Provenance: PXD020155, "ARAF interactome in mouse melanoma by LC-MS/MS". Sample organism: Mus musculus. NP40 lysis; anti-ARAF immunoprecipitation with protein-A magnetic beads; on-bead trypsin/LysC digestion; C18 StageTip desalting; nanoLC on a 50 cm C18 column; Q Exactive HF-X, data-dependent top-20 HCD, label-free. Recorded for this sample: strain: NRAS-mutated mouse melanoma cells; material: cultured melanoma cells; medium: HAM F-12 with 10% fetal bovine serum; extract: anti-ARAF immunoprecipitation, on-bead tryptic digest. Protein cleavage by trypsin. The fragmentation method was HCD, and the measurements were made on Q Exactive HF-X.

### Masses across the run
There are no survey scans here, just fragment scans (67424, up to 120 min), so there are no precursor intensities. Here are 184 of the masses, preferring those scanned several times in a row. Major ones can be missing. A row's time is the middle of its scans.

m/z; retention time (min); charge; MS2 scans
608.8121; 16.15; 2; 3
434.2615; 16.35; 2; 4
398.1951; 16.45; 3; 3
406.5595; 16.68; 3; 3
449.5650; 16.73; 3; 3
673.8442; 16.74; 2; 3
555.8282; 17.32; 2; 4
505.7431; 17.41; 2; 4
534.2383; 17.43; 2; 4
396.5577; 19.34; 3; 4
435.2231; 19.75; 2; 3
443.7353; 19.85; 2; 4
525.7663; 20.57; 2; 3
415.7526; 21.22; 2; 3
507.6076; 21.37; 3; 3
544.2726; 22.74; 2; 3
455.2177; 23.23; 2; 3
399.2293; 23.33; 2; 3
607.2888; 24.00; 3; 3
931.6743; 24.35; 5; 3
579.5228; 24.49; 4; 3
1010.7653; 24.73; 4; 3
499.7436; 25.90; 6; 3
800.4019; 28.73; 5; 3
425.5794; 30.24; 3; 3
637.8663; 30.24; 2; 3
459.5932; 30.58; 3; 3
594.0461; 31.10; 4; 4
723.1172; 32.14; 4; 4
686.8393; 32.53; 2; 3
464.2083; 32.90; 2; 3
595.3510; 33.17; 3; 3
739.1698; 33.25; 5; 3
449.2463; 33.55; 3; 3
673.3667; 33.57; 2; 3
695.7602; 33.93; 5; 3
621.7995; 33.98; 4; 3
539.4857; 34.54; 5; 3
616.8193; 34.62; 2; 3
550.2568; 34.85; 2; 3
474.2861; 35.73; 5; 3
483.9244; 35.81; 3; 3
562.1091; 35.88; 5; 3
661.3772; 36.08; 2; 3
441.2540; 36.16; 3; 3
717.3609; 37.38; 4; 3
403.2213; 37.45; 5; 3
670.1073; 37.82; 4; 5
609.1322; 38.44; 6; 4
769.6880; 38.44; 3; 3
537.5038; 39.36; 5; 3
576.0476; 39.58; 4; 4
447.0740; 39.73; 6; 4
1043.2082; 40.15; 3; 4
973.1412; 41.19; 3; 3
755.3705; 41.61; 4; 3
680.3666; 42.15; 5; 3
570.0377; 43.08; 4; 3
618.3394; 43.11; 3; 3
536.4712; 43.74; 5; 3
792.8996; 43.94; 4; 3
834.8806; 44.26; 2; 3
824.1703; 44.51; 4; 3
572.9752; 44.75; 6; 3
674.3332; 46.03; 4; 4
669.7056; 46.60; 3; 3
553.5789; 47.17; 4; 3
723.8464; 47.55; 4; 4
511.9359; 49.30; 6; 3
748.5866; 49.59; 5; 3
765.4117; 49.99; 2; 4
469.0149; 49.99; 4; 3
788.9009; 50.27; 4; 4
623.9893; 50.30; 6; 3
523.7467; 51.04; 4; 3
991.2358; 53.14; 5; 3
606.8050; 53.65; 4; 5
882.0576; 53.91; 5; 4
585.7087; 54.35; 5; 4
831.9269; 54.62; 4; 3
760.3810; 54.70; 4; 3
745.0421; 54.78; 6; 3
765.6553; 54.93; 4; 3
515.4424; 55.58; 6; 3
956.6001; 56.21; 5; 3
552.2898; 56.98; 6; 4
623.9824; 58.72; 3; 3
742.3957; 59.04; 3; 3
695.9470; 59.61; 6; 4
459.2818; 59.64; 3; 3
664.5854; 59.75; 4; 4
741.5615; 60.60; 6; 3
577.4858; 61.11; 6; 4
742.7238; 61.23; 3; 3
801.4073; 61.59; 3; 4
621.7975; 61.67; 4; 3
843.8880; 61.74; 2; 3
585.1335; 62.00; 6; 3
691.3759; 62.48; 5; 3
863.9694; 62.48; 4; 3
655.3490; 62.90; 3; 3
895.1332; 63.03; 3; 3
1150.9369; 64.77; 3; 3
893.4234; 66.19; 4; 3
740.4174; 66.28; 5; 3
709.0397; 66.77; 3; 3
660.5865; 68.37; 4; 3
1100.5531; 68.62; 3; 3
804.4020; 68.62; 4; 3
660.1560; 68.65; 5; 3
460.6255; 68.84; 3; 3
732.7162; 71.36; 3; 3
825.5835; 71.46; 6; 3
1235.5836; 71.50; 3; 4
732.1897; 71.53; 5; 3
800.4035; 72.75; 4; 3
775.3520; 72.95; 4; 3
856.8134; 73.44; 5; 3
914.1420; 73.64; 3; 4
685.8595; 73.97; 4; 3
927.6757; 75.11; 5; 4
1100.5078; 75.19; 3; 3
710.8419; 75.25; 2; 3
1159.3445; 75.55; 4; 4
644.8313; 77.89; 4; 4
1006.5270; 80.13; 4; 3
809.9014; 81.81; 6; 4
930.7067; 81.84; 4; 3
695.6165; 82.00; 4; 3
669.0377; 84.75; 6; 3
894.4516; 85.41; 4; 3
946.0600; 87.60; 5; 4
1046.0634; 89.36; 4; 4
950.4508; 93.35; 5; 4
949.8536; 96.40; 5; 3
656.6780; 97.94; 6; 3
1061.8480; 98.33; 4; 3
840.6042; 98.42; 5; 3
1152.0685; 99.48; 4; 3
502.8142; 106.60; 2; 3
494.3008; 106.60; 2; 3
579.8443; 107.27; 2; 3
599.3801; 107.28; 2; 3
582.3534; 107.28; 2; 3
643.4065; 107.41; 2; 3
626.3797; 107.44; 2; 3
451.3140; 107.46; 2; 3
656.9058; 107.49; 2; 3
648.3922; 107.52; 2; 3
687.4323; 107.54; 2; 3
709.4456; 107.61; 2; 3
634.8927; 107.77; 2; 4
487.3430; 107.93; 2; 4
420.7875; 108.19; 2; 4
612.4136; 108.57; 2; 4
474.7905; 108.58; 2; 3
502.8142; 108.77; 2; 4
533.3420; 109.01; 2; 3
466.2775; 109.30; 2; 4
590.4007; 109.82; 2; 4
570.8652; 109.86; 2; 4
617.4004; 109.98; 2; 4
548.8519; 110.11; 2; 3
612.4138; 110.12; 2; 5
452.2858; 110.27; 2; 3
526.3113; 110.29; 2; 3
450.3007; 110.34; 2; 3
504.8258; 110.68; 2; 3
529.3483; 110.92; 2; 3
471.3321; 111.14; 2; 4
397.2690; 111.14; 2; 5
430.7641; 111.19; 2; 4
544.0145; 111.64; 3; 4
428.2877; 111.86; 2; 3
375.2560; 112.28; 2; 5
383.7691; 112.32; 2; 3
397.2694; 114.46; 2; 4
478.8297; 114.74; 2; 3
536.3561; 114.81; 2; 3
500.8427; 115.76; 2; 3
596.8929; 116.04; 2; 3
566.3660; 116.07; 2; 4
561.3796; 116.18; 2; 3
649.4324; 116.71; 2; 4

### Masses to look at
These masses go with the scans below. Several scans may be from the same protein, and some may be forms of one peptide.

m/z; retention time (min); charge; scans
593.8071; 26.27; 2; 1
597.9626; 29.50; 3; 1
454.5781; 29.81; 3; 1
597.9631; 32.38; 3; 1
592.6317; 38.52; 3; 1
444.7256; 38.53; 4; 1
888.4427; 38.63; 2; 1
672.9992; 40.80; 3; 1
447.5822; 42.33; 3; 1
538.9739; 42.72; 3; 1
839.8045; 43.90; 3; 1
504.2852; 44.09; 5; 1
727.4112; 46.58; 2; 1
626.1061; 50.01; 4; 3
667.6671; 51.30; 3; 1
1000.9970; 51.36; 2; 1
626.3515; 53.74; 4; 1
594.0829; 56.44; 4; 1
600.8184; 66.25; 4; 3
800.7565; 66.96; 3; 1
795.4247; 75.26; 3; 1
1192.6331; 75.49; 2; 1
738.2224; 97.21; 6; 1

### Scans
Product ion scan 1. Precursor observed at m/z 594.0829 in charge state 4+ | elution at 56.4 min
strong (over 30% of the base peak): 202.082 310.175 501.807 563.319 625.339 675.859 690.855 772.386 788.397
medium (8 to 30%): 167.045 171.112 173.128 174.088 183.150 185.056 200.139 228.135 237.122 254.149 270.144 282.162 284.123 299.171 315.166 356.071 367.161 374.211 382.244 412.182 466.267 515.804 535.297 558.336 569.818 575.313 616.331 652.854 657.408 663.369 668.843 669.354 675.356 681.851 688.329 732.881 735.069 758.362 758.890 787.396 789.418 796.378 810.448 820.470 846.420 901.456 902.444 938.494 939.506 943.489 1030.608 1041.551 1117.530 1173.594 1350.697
Peptide: AVTEMNGRIVGSKPLYVALAQR - very likely, 90%
Protein: Polyadenylate-binding protein (Pabpc4, A3KFU5)
Interpreted peaks: 171.112 is b2 | 254.149 is b3-18 | 374.211 is y3 | 515.804 is y9^2 | 558.336 is y5 | 657.408 is y6 | 735.069 is y20^3 | 820.470 is y7 | 1030.608 is y9
Further peaks fit a co-eluting peptide: AVQVHQDTLRTMYFA, charge 3, m/z 593.97; its peaks: 237.122 is y2 | 299.171 is b3 | 535.297 is b5 | 901.456 is y7 | 1117.530 is y9

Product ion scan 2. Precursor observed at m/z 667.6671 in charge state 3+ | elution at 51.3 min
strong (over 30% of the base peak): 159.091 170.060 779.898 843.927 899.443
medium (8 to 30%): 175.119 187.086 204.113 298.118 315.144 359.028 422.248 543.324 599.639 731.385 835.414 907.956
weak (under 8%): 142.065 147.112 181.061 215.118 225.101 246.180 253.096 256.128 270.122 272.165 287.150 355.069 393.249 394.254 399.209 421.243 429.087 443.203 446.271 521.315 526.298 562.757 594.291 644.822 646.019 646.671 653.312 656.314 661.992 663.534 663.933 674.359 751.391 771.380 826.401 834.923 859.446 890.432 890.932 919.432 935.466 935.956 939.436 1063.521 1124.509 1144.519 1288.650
Peptide: WQQGGRPQGFQGMPSALR - near certain, 99%
Protein: Polyadenylate-binding protein (Pabpc4, A3KFU5)
Interpreted peaks: 159.091 is imm. W | 175.119 is y1 | 256.128 is PSA internal | 272.165 is y5^2 | 287.150 is a2 | 298.118 is b2-17 | 315.144 is b2 | 399.209 is QGGR internal | 443.203 is b3 | 446.271 is y4 | 526.298 is y5-17 | 543.324 is y5 | 644.822 is y12^2 | 661.992 is precursor-17^3 | 674.359 is y6 | 731.385 is y7 | 751.391 is y14^2 | 771.380 is y15-17^2 | 779.898 is y15^2 | 834.923 is y16-18^2 | 835.414 is y16-17^2 | 843.927 is y16^2 | 859.446 is y8 | 899.443 is y17-17^2 | 907.956 is y17^2 | 1288.650 is y12

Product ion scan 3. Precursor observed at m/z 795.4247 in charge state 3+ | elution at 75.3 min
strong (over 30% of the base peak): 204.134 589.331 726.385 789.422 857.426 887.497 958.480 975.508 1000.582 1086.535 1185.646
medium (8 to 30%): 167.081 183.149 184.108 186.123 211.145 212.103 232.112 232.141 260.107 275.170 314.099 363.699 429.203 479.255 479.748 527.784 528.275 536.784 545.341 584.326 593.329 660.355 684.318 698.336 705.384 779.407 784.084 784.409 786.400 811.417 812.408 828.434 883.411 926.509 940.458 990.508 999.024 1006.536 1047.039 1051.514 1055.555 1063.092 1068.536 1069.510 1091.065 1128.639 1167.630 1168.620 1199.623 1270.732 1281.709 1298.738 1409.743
Peptide: QMLGERLFPLIQTMHSNLAGK - near certain, 99%
Protein: Polyadenylate-binding protein (Pabpc4, A3KFU5)
Interpreted peaks: 183.149 is PL-28 internal | 186.123 is y2-18 | 204.134 is y2 | 211.145 is PL internal | 232.112 is a2 | 260.107 is b2 | 275.170 is y3 | 363.699 is y7^2 | 479.255 is b8-18^2 | 479.748 is y9^2 | 527.784 is b9-18^2 | 528.275 is b9-17^2 | 536.784 is b9^2 | 584.326 is b10-18^2 | 589.331 is y6 | 593.329 is b10^2 | 698.336 is b6-17 | 705.384 is y13^2 | 726.385 is y7 | 789.422 is precursor-18^3 | 811.417 is b7-17 | 828.434 is b7 | 857.426 is y8 | 940.458 is y9-18 | 958.480 is y9 | 975.508 is b8 | 990.508 is b17-17^2 | 999.024 is b17^2 | 1006.536 is y18^2 | 1047.039 is b18-17^2 | 1055.555 is b18^2 | 1063.092 is y19^2 | 1068.536 is y10-18 | 1069.510 is y10-17 | 1086.535 is y10 | 1091.065 is b19^2 | 1167.630 is b10-18 | 1168.620 is b10-17 | 1185.646 is b10 | 1199.623 is y11 | 1270.732 is a11 | 1281.709 is b11-17 | 1298.738 is b11 | 1409.743 is y13

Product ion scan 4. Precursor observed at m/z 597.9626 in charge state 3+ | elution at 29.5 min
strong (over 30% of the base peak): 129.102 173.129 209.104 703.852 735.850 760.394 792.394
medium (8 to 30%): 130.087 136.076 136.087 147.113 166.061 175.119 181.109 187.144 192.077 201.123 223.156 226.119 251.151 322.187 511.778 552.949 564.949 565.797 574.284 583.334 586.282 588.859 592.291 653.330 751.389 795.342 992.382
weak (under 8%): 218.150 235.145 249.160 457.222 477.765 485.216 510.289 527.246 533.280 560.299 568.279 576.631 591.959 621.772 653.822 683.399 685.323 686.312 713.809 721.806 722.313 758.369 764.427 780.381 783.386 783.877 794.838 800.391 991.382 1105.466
Peptide: AHLTNQYM(ox)QRVAGMR - likely, 70%; AHLTNQYMQRVAGM(ox)R - long shot, 20%
The peaks do not settle the modification site.
Protein: Polyadenylate-binding protein (Pabpc4, A3KFU5)
Interpreted peaks for the leading candidate: 136.076 is imm. Y | 175.119 is y1 | 181.109 is a2 | 209.104 is b2 | 322.187 is b3 | 533.280 is y5 | 574.284 is y14^3 | 576.631 is precursor-64^3 | 591.959 is precursor-18^3 | 592.291 is precursor-17^3 | 653.330 is y11-64^2 | 685.323 is y11^2 | 703.852 is y12-64^2 | 735.850 is y12^2 | 760.394 is y13-64^2 | 783.386 is y13-18^2 | 783.877 is y13-17^2 | 792.394 is y13^2 | 800.391 is b14-18^2

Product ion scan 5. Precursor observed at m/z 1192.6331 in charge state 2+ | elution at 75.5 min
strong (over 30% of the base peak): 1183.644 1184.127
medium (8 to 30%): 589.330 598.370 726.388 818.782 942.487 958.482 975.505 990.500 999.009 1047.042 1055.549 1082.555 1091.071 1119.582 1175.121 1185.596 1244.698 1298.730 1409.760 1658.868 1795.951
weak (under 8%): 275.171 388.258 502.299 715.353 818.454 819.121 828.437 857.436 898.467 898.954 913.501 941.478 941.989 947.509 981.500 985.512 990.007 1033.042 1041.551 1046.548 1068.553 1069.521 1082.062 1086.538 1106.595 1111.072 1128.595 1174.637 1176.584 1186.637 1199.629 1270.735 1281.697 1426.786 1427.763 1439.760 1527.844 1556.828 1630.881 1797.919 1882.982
The same neutral mass as scan 3, in a different charge state and at about the same time. The peaks in common include scan 3's y3, y6, y7, y8, y9, y10, y11 and y13.
Peptide: QMLGERLFPLIQTMHSNLAGK - near certain, 99%
Protein: Polyadenylate-binding protein (Pabpc4, A3KFU5)
Interpreted peaks: 275.171 is y3 | 388.258 is y4 | 502.299 is y5 | 589.330 is y6 | 715.353 is b6 | 726.388 is y7 | 828.437 is b7 | 857.436 is y8 | 898.467 is b15^2 | 913.501 is y16^2 | 941.989 is b16^2 | 942.487 is b16^2+i | 947.509 is a8 | 958.482 is y9 | 975.505 is b8 | 990.007 is b17-18^2 | 990.500 is b17-17^2 | 999.009 is b17^2 | 1046.548 is b18-18^2 | 1047.042 is b18-17^2 | 1055.549 is b18^2 | 1069.521 is y10-17 | 1082.062 is b19-18^2 | 1082.555 is b19-17^2 | 1086.538 is y10 | 1091.071 is b19^2 | 1111.072 is b20-17^2 | 1119.582 is b20^2 | 1128.595 is y20^2 | 1183.644 is precursor-18^2 | 1184.127 is precursor-17^2 | 1199.629 is y11 | 1270.735 is a11 | 1281.697 is b11-17 | 1298.730 is b11 | 1409.760 is y13 | 1426.786 is b12 | 1527.844 is b13 | 1556.828 is y14 | 1630.881 is a14 | 1658.868 is b14 | 1795.951 is b15 | 1882.982 is b16

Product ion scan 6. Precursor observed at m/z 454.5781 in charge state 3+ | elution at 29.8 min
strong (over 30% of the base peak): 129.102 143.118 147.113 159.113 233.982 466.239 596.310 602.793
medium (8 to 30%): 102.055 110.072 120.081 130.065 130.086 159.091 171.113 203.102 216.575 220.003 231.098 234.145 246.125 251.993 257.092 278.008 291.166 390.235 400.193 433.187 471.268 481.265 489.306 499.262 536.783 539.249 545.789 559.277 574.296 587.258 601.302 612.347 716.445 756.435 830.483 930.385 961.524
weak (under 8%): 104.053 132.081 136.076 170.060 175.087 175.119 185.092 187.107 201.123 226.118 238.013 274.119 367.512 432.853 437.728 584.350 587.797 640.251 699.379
Peptide: AVTEMNGRIVGSK - near certain, 99%
Protein: Polyadenylate-binding protein (Pabpc4, A3KFU5)
Interpreted peaks: 102.055 is imm. E | 104.053 is imm. M | 129.102 is y1-18 | 130.086 is y1-17 | 143.118 is a2 | 147.113 is y1 | 171.113 is b2 | 187.107 is y4-17^2 | 234.145 is y2 | 291.166 is y3 | 390.235 is y4 | 481.265 is y9^2 | 536.783 is y10-18^2 | 545.789 is y10^2 | 587.797 is y11-17^2 | 596.310 is y11^2 | 716.445 is y7 | 830.483 is y8 | 961.524 is y9

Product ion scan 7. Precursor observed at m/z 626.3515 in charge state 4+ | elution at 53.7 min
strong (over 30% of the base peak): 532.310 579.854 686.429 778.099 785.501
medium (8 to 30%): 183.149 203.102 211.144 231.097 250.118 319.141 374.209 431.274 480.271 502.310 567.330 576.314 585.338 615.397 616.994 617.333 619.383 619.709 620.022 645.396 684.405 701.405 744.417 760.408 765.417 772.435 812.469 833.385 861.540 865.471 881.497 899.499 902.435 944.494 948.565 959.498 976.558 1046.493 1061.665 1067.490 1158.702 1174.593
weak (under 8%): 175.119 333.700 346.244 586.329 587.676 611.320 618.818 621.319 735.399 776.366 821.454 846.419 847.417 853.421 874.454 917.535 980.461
Peptide: AVTEMN(deam)GRIVGSKPLYVALAQRK - likely, 75%
Protein: Polyadenylate-binding protein (Pabpc4, A3KFU5), if the peptide is right
Interpreted peaks: 183.149 is PL-28 internal | 203.102 is TE-28 internal | 211.144 is PL internal | 231.097 is TE internal | 374.209 is PLY internal | 431.274 is y3 | 502.310 is y4 | 579.854 is y10^2 | 615.397 is y5 | 619.383 is y17^3 | 686.429 is y6 | 701.405 is y19^3 | 744.417 is y20^3 | 778.099 is y21^3 | 785.501 is y7 | 944.494 is b18^2 | 948.565 is y8 | 1158.702 is y10

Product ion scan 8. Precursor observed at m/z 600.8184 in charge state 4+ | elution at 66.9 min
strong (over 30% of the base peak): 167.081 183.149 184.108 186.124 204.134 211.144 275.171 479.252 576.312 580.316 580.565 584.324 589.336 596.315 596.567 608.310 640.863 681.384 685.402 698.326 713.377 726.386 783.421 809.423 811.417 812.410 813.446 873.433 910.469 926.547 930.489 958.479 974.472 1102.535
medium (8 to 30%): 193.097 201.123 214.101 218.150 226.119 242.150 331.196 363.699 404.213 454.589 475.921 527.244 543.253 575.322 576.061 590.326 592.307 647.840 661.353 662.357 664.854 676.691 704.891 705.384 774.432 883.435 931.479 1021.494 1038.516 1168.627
Against scan 3, the neutral mass is about 15.99 Da heavier. The peaks in common include scan 3's y2, y3, y6, y7 and y7^2. Moved by the same mass, divided by the ion's charge: scan 3's y8 to 873.433, y9 to 974.472, y10 to 1102.535, y13^2 to 713.377.
Peptide: QMLGERLFPLIQTM(ox)HSNLAGK - near certain, 99%
Protein: Polyadenylate-binding protein (Pabpc4, A3KFU5)
Interpreted peaks: 183.149 is PL-28 internal | 186.124 is y2-18 | 204.134 is y2 | 211.144 is PL internal | 242.150 is IQ internal | 275.171 is y3 | 363.699 is y7^2 | 475.921 is y13^3 | 479.252 is b8-18^2 | 543.253 is y10-17^2 | 576.312 is y11-64^2 | 584.324 is b10-18^2 | 589.336 is y6 | 596.315 is precursor-18^4 | 596.567 is precursor-17^4 | 608.310 is y11^2 | 640.863 is b11-18^2 | 664.854 is y12^2 | 676.691 is y18^3 | 698.326 is b6-17 | 704.891 is b12-18^2 | 705.384 is b12-17^2 | 713.377 is y13^2 | 726.386 is y7 | 809.423 is y8-64 | 811.417 is b7-17 | 873.433 is y8 | 910.469 is y9-64 | 958.479 is b8-17 | 974.472 is y9 | 1102.535 is y10 | 1168.627 is b10-17

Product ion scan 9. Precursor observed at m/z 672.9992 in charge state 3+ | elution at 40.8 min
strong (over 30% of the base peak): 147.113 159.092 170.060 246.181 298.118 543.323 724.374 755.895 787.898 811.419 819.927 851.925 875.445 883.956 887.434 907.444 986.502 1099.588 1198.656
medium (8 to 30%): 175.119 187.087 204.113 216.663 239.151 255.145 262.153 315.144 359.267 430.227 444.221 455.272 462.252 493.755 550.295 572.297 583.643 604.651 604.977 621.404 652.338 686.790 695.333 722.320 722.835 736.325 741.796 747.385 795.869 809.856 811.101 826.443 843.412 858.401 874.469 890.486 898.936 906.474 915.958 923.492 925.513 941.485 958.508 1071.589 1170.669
Against scan 2, this peptide measures about 16.00 Da heavier. Recurring here: that scan's b2, y1 and y5. Shifted by that mass, divided by the ion's charge: scan 2's y7 to 747.385, y8 to 875.445, y15^2 to 787.898, y16^2 to 851.925, y17^2 to 915.958.
Peptide: WQQGGRPQGFQGM(ox)PSALR - very likely, 90%
Protein: Polyadenylate-binding protein (Pabpc4, A3KFU5)
Interpreted peaks: 159.092 is imm. W | 175.119 is y1 | 298.118 is b2-17 | 315.144 is b2 | 543.323 is y5 | 695.333 is b6-18 | 747.385 is y7 | 755.895 is y15-64^2 | 787.898 is y15^2 | 819.927 is y16-64^2 | 843.412 is y16-17^2 | 851.925 is y16^2 | 858.401 is y8-17 | 875.445 is y8 | 883.956 is y17-64^2 | 907.444 is y17-17^2 | 915.958 is y17^2 | 958.508 is y9-64
Further peaks fit a co-eluting peptide: VRAQPGDYVLVK, charge 2, m/z 672.88; its peaks: 147.113 is y1 | 246.181 is y2 | 359.267 is y3 | 455.272 is b4 | 724.374 is b7 | 887.434 is b8 | 986.502 is b9 | 1099.588 is b10 | 1198.656 is b11

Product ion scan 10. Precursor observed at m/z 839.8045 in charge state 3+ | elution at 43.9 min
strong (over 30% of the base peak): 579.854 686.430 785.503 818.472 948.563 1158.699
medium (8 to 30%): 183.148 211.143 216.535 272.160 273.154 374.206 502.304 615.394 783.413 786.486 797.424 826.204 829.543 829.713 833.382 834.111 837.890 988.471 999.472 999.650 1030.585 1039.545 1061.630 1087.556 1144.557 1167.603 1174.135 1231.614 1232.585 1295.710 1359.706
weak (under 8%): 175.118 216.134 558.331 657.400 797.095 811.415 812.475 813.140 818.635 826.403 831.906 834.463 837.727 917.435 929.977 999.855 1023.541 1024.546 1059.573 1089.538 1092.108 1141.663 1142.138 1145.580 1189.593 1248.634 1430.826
Peptide: AVTEM(ox)NGRIVGSKPLYVALAQRK - near certain, 99%
Protein: Polyadenylate-binding protein (Pabpc4, A3KFU5)
Interpreted peaks: 183.148 is PL-28 internal | 211.143 is PL internal | 216.134 is SK internal | 272.160 is b3 | 273.154 is GSK internal | 374.206 is PLY internal | 502.304 is y4 | 579.854 is y10^2 | 615.394 is y5 | 657.400 is PLYVAL internal | 686.430 is y6 | 785.503 is y7 | 818.472 is precursor-64^3 | 948.563 is y8 | 988.471 is b9 | 1061.630 is y9 | 1087.556 is b10 | 1141.663 is y10-17 | 1144.557 is b11 | 1158.699 is y10 | 1167.603 is b12-64 | 1174.135 is y21^2 | 1231.614 is b12 | 1295.710 is b13-64 | 1359.706 is b13 | 1430.826 is y13

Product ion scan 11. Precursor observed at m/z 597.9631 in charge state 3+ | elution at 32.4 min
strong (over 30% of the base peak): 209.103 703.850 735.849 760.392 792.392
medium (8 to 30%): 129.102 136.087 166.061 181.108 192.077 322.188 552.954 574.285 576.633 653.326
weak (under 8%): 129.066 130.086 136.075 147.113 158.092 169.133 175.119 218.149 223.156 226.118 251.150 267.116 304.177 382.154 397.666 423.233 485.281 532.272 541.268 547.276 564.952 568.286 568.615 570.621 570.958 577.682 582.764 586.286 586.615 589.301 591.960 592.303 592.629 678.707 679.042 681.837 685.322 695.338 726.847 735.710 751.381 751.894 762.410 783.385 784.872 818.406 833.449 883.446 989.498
Peptide: AHLTNQYMQRVAGM(ox)R - toss-up, 50%; AHLTNQYM(ox)QRVAGMR - toss-up, 40%
The peaks do not settle the modification site.
Protein: Polyadenylate-binding protein (Pabpc4, A3KFU5)
Interpreted peaks for the leading candidate: 136.075 is imm. Y | 158.092 is y1-17 | 175.119 is y1 | 181.108 is a2 | 209.103 is b2 | 304.177 is b3-18 | 322.188 is b3 | 423.233 is b4 | 485.281 is y5-64 | 574.285 is y14^3 | 576.633 is precursor-64^3 | 591.960 is precursor-18^3 | 653.326 is y11-64^2 | 685.322 is y11^2 | 703.850 is y12-64^2 | 726.847 is y12-18^2 | 735.849 is y12^2 | 760.392 is y13-64^2 | 783.385 is y13-18^2 | 792.392 is y13^2 | 833.449 is y7

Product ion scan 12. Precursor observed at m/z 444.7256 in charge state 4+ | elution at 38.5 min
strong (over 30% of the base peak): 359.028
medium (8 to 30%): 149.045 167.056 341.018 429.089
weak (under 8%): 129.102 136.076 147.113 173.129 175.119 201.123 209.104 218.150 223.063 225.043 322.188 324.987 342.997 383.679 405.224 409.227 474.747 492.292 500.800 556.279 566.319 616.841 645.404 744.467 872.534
Peptide: AHLTNQYMQRVAGMR - very likely, 90%
Protein: Polyadenylate-binding protein (Pabpc4, A3KFU5)
Interpreted peaks: 136.076 is imm. Y | 175.119 is y1 | 209.104 is b2 | 322.188 is b3 | 405.224 is b4-18 | 409.227 is y7^2 | 474.747 is y8^2 | 556.279 is y9^2

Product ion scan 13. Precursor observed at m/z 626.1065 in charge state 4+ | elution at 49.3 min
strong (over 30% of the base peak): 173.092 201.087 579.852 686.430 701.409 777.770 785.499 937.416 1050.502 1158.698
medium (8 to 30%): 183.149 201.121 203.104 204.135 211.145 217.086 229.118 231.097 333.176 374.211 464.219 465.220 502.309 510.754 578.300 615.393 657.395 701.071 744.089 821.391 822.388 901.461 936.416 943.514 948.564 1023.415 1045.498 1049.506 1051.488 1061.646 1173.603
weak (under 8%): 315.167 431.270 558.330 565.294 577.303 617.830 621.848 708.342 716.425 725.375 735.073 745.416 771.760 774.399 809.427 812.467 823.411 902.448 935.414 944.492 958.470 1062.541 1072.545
Compared with scan 10, this peptide measures about 15.99 Da lighter. Recurring here: scan 10's y4, y5, y6, y7, y8, y9, y10 and y10^2.
Peptide: AVTEMNGRIVGSKPLYVALAQRK - near certain, 99%
Protein: Polyadenylate-binding protein (Pabpc4, A3KFU5)
Interpreted peaks: 431.270 is y3 | 502.309 is y4 | 579.852 is y10^2 | 615.393 is y5 | 621.848 is precursor-17^4 | 657.395 is y18^3 | 686.430 is y6 | 701.071 is y19^3 | 701.409 is y19^3+i | 744.089 is y20^3 | 777.770 is y21^3 | 785.499 is y7 | 948.564 is y8 | 1061.646 is y9 | 1158.698 is y10
Further peaks fit a co-eluting peptide: AELDNELMEGK, charge 2, m/z 624.79; its peaks: 201.087 is b2 | 204.135 is y2 | 333.176 is y3 | 464.219 is y4 | 577.303 is y5 | 935.414 is y8

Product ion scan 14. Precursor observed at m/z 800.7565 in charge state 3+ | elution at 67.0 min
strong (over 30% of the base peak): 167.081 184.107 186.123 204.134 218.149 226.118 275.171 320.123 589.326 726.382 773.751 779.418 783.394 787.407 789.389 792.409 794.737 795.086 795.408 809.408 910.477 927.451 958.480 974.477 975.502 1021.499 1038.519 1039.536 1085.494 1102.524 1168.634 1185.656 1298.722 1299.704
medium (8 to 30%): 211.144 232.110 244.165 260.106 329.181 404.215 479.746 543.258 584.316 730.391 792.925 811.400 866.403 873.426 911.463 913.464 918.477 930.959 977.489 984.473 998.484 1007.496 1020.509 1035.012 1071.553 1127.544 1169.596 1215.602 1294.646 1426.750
Same neutral mass as scan 8, in a different charge state and at about the same time. Recurring here: scan 8's y2, y3, y6, y7, y8, y9 and y10.
Peptide: QMLGERLFPLIQTM(ox)HSNLAGK - near certain, 99%
Protein: Polyadenylate-binding protein (Pabpc4, A3KFU5)
Interpreted peaks: 186.123 is y2-18 | 204.134 is y2 | 211.144 is PL internal | 232.110 is a2 | 260.106 is b2 | 275.171 is y3 | 479.746 is b8-17^2 | 543.258 is y10-17^2 | 584.316 is b10-18^2 | 589.326 is y6 | 726.382 is y7 | 779.418 is precursor-64^3 | 794.737 is precursor-18^3 | 795.086 is precursor-17^3 | 811.400 is b7-17 | 873.426 is y8 | 910.477 is y9-64 | 958.480 is b8-17 | 974.477 is y9 | 975.502 is b8 | 998.484 is b17-17^2 | 1085.494 is y10-17 | 1102.524 is y10 | 1168.634 is b10-17 | 1185.656 is b10 | 1215.602 is y11 | 1298.722 is b11

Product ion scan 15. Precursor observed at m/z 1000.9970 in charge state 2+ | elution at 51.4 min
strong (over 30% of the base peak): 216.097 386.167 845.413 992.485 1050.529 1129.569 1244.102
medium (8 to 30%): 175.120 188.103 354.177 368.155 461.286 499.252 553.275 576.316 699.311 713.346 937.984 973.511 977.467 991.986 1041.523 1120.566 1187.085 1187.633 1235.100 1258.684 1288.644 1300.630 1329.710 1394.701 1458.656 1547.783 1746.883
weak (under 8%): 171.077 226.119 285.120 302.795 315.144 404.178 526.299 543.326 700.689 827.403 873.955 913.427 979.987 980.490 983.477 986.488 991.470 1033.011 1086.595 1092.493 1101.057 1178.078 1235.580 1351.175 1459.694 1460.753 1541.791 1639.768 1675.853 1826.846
Same neutral mass as scan 2, at another charge and at about the same time. The peaks in common include that scan's b2, y1, y5 and y12.
Peptide: WQQGGRPQGFQGMPSALR - toss-up, 60%
Protein: Polyadenylate-binding protein (Pabpc4, A3KFU5), if the peptide is right
Interpreted peaks: 175.120 is y1 | 315.144 is b2 | 526.299 is y5-17 | 543.326 is y5 | 713.346 is b6 | 977.467 is b9-18 | 991.986 is precursor-18^2 | 992.485 is precursor-17^2 | 1288.644 is y12 | 1458.656 is b13 | 1541.791 is y15-17 | 1826.846 is b17

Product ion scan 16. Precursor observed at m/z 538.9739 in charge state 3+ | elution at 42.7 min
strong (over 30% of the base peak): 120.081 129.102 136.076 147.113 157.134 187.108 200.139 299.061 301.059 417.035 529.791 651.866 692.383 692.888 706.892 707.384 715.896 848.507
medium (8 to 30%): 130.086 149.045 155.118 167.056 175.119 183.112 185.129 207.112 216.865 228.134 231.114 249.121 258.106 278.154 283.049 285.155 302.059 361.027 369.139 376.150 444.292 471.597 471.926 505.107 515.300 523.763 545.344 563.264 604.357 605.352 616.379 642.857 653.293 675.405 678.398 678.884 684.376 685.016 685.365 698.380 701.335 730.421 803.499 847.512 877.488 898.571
Peptide: ALQEQLEKAKESLK - very likely, 90%
Protein: Pinin (Pnn, O35691)
Interpreted peaks: 129.102 is y1-18 | 130.086 is y1-17 | 147.113 is y1 | 157.134 is a2 | 185.129 is b2 | 642.857 is y11-18^2 | 651.866 is y11^2 | 675.405 is y6 | 706.892 is y12-18^2 | 707.384 is y12-17^2 | 715.896 is y12^2 | 803.499 is y7

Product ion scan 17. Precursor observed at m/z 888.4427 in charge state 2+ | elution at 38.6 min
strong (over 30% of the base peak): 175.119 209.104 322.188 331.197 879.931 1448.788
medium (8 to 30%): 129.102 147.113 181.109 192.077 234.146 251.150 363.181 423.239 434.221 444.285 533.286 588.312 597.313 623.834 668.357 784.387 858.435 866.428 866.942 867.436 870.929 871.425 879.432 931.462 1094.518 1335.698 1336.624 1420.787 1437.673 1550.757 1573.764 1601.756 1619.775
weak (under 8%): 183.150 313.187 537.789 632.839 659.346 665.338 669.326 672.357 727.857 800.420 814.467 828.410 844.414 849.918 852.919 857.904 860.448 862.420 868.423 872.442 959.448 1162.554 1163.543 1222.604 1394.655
The same neutral mass as scan 12, in a different charge state and at about the same time. Shared peaks include scan 12's b2, b3 and y1.
Peptide: AHLTNQYMQRVAGMR - near certain, 99%
Protein: Polyadenylate-binding protein (Pabpc4, A3KFU5)
Interpreted peaks: 175.119 is y1 | 181.109 is a2 | 209.104 is b2 | 251.150 is HL internal | 322.188 is b3 | 363.181 is y3 | 423.239 is b4 | 434.221 is y4 | 533.286 is y5 | 665.338 is b6 | 672.357 is y6-17 | 727.857 is y12^2 | 784.387 is y13^2 | 800.420 is y7-17 | 828.410 is b7 | 844.414 is y14-17^2 | 852.919 is y14^2 | 879.432 is precursor-18^2 | 879.931 is precursor-17^2 | 931.462 is y8-17 | 959.448 is b8 | 1094.518 is y9-17 | 1222.604 is y10-17 | 1336.624 is y11-17 | 1437.673 is y12-17 | 1550.757 is y13-17 | 1601.756 is b14

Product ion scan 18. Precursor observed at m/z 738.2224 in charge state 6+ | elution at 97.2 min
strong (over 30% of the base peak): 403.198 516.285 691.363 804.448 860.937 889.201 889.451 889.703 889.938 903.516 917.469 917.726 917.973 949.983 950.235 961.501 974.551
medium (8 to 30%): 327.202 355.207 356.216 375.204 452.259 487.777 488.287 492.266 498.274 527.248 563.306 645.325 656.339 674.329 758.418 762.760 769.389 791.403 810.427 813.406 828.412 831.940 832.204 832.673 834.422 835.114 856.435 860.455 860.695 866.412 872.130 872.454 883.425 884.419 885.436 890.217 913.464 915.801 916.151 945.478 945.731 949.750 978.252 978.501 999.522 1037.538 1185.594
Peptide: ITGMLLEIDNSELLHMLESPESLRSKVDEAVAVLQAHHAK - very likely, 90%
Protein: Polyadenylate-binding protein (Pabpc4, A3KFU5)
Interpreted peaks: 355.207 is y3 | 356.216 is LLE internal | 375.204 is a4 | 403.198 is b4 | 452.259 is y8^2 | 487.777 is y9^2 | 488.287 is a5 | 492.266 is y4 | 498.274 is b5-18 | 516.285 is b5 | 563.306 is y5 | 674.329 is y6-17 | 691.363 is y6 | 758.418 is b7 | 804.448 is y7 | 872.130 is y24^3 | 903.516 is y8 | 915.801 is y25^3 | 961.501 is y26^3 | 974.551 is y9

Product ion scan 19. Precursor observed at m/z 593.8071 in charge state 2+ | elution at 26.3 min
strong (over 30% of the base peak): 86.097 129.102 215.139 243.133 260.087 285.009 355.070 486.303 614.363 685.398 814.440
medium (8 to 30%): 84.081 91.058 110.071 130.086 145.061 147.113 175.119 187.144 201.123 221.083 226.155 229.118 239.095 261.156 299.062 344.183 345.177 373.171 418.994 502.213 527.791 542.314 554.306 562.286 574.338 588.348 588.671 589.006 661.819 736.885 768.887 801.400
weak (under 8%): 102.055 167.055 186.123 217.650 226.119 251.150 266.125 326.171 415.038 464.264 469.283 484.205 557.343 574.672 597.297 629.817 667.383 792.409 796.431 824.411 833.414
Peptide: unassigned

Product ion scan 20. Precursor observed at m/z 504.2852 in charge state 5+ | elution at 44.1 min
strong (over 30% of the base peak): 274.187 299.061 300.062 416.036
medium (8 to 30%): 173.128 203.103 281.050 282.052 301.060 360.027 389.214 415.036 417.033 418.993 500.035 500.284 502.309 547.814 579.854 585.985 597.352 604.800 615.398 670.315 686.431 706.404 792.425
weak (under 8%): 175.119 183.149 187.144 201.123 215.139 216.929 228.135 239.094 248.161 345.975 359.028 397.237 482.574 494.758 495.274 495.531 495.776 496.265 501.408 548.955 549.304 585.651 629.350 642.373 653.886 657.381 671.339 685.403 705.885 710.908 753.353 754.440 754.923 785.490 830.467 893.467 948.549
Same neutral mass as scan 10, in a different charge state and at about the same time. Recurring here: scan 10's y4, y5, y6, y7, y8 and y10^2.
Peptide: AVTEM(ox)NGRIVGSKPLYVALAQRK - very likely, 90%
Protein: Polyadenylate-binding protein (Pabpc4, A3KFU5)
Interpreted peaks: 502.309 is y4 | 579.854 is y10^2 | 615.398 is y5 | 657.381 is y18^3 | 671.339 is b13-18^2 | 686.431 is y6 | 706.404 is y19^3 | 785.490 is y7 | 948.549 is y8

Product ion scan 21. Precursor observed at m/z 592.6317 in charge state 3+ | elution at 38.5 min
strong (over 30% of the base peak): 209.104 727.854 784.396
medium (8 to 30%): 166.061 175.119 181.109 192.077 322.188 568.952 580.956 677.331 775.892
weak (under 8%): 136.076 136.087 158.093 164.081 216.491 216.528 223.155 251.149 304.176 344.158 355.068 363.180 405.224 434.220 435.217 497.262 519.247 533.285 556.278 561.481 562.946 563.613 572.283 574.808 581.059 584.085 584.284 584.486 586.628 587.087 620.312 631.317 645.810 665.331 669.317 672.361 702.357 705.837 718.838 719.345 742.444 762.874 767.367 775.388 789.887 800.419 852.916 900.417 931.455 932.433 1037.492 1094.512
Same neutral mass as scan 12, at another charge and at about the same time. Shared peaks include that scan's b2, b3, y1 and y9^2.
Peptide: AHLTNQYMQRVAGMR - near certain, 99%
Protein: Polyadenylate-binding protein (Pabpc4, A3KFU5)
Interpreted peaks: 136.076 is imm. Y | 158.093 is y1-17 | 175.119 is y1 | 181.109 is a2 | 209.104 is b2 | 223.155 is HL-28 internal | 251.149 is HL internal | 304.176 is b3-18 | 322.188 is b3 | 344.158 is TNQ internal | 363.180 is y3 | 405.224 is b4-18 | 434.220 is y4 | 533.285 is y5 | 556.278 is y9^2 | 568.952 is y14^3 | 586.628 is precursor-18^3 | 620.312 is y10^2 | 665.331 is b6 | 672.361 is y6-17 | 677.331 is y11^2 | 719.345 is y12-17^2 | 727.854 is y12^2 | 775.388 is y13-18^2 | 775.892 is y13-17^2 | 784.396 is y13^2 | 800.419 is y7-17 | 852.916 is y14^2 | 931.455 is y8-17 | 1094.512 is y9-17

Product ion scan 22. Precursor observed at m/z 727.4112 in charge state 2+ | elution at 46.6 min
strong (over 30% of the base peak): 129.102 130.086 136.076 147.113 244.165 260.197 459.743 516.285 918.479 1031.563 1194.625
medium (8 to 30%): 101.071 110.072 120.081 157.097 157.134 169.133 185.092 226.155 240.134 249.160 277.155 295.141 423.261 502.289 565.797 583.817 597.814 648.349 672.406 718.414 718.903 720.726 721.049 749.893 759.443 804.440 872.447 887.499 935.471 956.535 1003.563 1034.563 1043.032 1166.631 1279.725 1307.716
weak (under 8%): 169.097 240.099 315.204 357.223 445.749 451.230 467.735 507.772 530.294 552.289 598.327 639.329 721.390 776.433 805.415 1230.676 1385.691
Peptide: ISRYQGVNLYIK - near certain, 99%
Protein: Polyadenylate-binding protein (Pabpc4, A3KFU5)
Interpreted peaks: 101.071 is imm. Q | 129.102 is y1-18 | 130.086 is y1-17 | 136.076 is imm. Y | 147.113 is y1 | 157.097 is GV internal | 249.160 is LY-28 internal | 260.197 is y2 | 277.155 is LY internal | 357.223 is b3 | 423.261 is y3 | 451.230 is b8-17^2 | 459.743 is b8^2 | 507.772 is b9-17^2 | 516.285 is b9^2 | 597.814 is b10^2 | 648.349 is b5 | 718.414 is precursor-18^2 | 718.903 is precursor-17^2 | 804.440 is b7 | 918.479 is b8 | 1003.563 is a9 | 1031.563 is b9 | 1166.631 is a10 | 1194.625 is b10 | 1307.716 is b11
Further peaks fit a co-eluting peptide: QEEKPKPDPVFQSPSTVLR, charge 3, m/z 728.06; its peaks: 672.406 is y6 | 887.499 is y8 | 1034.563 is y9 | 1230.676 is y11

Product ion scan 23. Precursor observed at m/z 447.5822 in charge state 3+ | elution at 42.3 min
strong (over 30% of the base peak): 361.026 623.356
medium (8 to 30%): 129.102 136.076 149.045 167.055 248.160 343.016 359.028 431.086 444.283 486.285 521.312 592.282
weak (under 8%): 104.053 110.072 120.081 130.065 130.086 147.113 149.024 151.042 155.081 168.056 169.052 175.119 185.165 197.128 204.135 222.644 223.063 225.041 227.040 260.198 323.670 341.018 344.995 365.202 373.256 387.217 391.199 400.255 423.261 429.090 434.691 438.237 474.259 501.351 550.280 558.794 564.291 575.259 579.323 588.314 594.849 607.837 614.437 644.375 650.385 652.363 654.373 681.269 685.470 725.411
Relative to scan 22, the neutral mass is about 113.08 Da lighter. Recurring here: scan 22's y1, y2 and y3.
Peptide: SRYQGVNLYIK - very likely, 90%
Protein: Polyadenylate-binding protein (Pabpc4, A3KFU5)
Interpreted peaks: 129.102 is y1-18 | 130.086 is y1-17 | 136.076 is imm. Y | 147.113 is y1 | 260.198 is y2 | 423.261 is y3 | 564.291 is a5 | 575.259 is b5-17 | 592.282 is b5 | 650.385 is y5

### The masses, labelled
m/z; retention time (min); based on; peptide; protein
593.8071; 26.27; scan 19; unassigned; -
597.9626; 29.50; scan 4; AHLTNQYM(ox)QRVAGMR (site uncertain); Pabpc4
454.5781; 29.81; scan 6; AVTEMNGRIVGSK; Pabpc4
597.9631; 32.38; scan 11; AHLTNQYMQRVAGM(ox)R (site uncertain); Pabpc4
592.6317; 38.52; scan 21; AHLTNQYMQRVAGMR; Pabpc4
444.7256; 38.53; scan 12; AHLTNQYMQRVAGMR; Pabpc4
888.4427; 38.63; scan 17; AHLTNQYMQRVAGMR; Pabpc4
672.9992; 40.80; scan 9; WQQGGRPQGFQGM(ox)PSALR; Pabpc4
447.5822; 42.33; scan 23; SRYQGVNLYIK; Pabpc4
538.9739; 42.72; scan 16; ALQEQLEKAKESLK; Pnn
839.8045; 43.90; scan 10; AVTEM(ox)NGRIVGSKPLYVALAQRK; Pabpc4
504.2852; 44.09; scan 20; AVTEM(ox)NGRIVGSKPLYVALAQRK; Pabpc4
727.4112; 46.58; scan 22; ISRYQGVNLYIK; Pabpc4
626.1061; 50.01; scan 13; AVTEMNGRIVGSKPLYVALAQRK; Pabpc4
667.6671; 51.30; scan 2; WQQGGRPQGFQGMPSALR; Pabpc4
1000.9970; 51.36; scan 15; WQQGGRPQGFQGMPSALR (uncertain); Pabpc4, if the peptide is right
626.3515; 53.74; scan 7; AVTEMN(deam)GRIVGSKPLYVALAQRK (uncertain); Pabpc4, if the peptide is right
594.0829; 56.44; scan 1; AVTEMNGRIVGSKPLYVALAQR; Pabpc4
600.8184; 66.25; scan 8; QMLGERLFPLIQTM(ox)HSNLAGK; Pabpc4
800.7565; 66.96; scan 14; QMLGERLFPLIQTM(ox)HSNLAGK; Pabpc4
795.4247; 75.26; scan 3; QMLGERLFPLIQTMHSNLAGK; Pabpc4
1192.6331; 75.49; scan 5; QMLGERLFPLIQTMHSNLAGK; Pabpc4
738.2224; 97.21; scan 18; ITGMLLEIDNSELLHMLESPESLRSKVDEAVAVLQAHHAK; Pabpc4

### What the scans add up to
- Scans 1, 2, 3, 4, 5, 6, 8, 9, 10, 11, 12, 13, 14, 17, 18, 20, 21, 22 and 23: 9 peptides of Polyadenylate-binding protein (Pabpc4, A3KFU5). These scans cover residues 288-299, 349-371, 376-390, 437-454 and 556-616 of its 631 residues. Scans 7 and 15 may belong here too.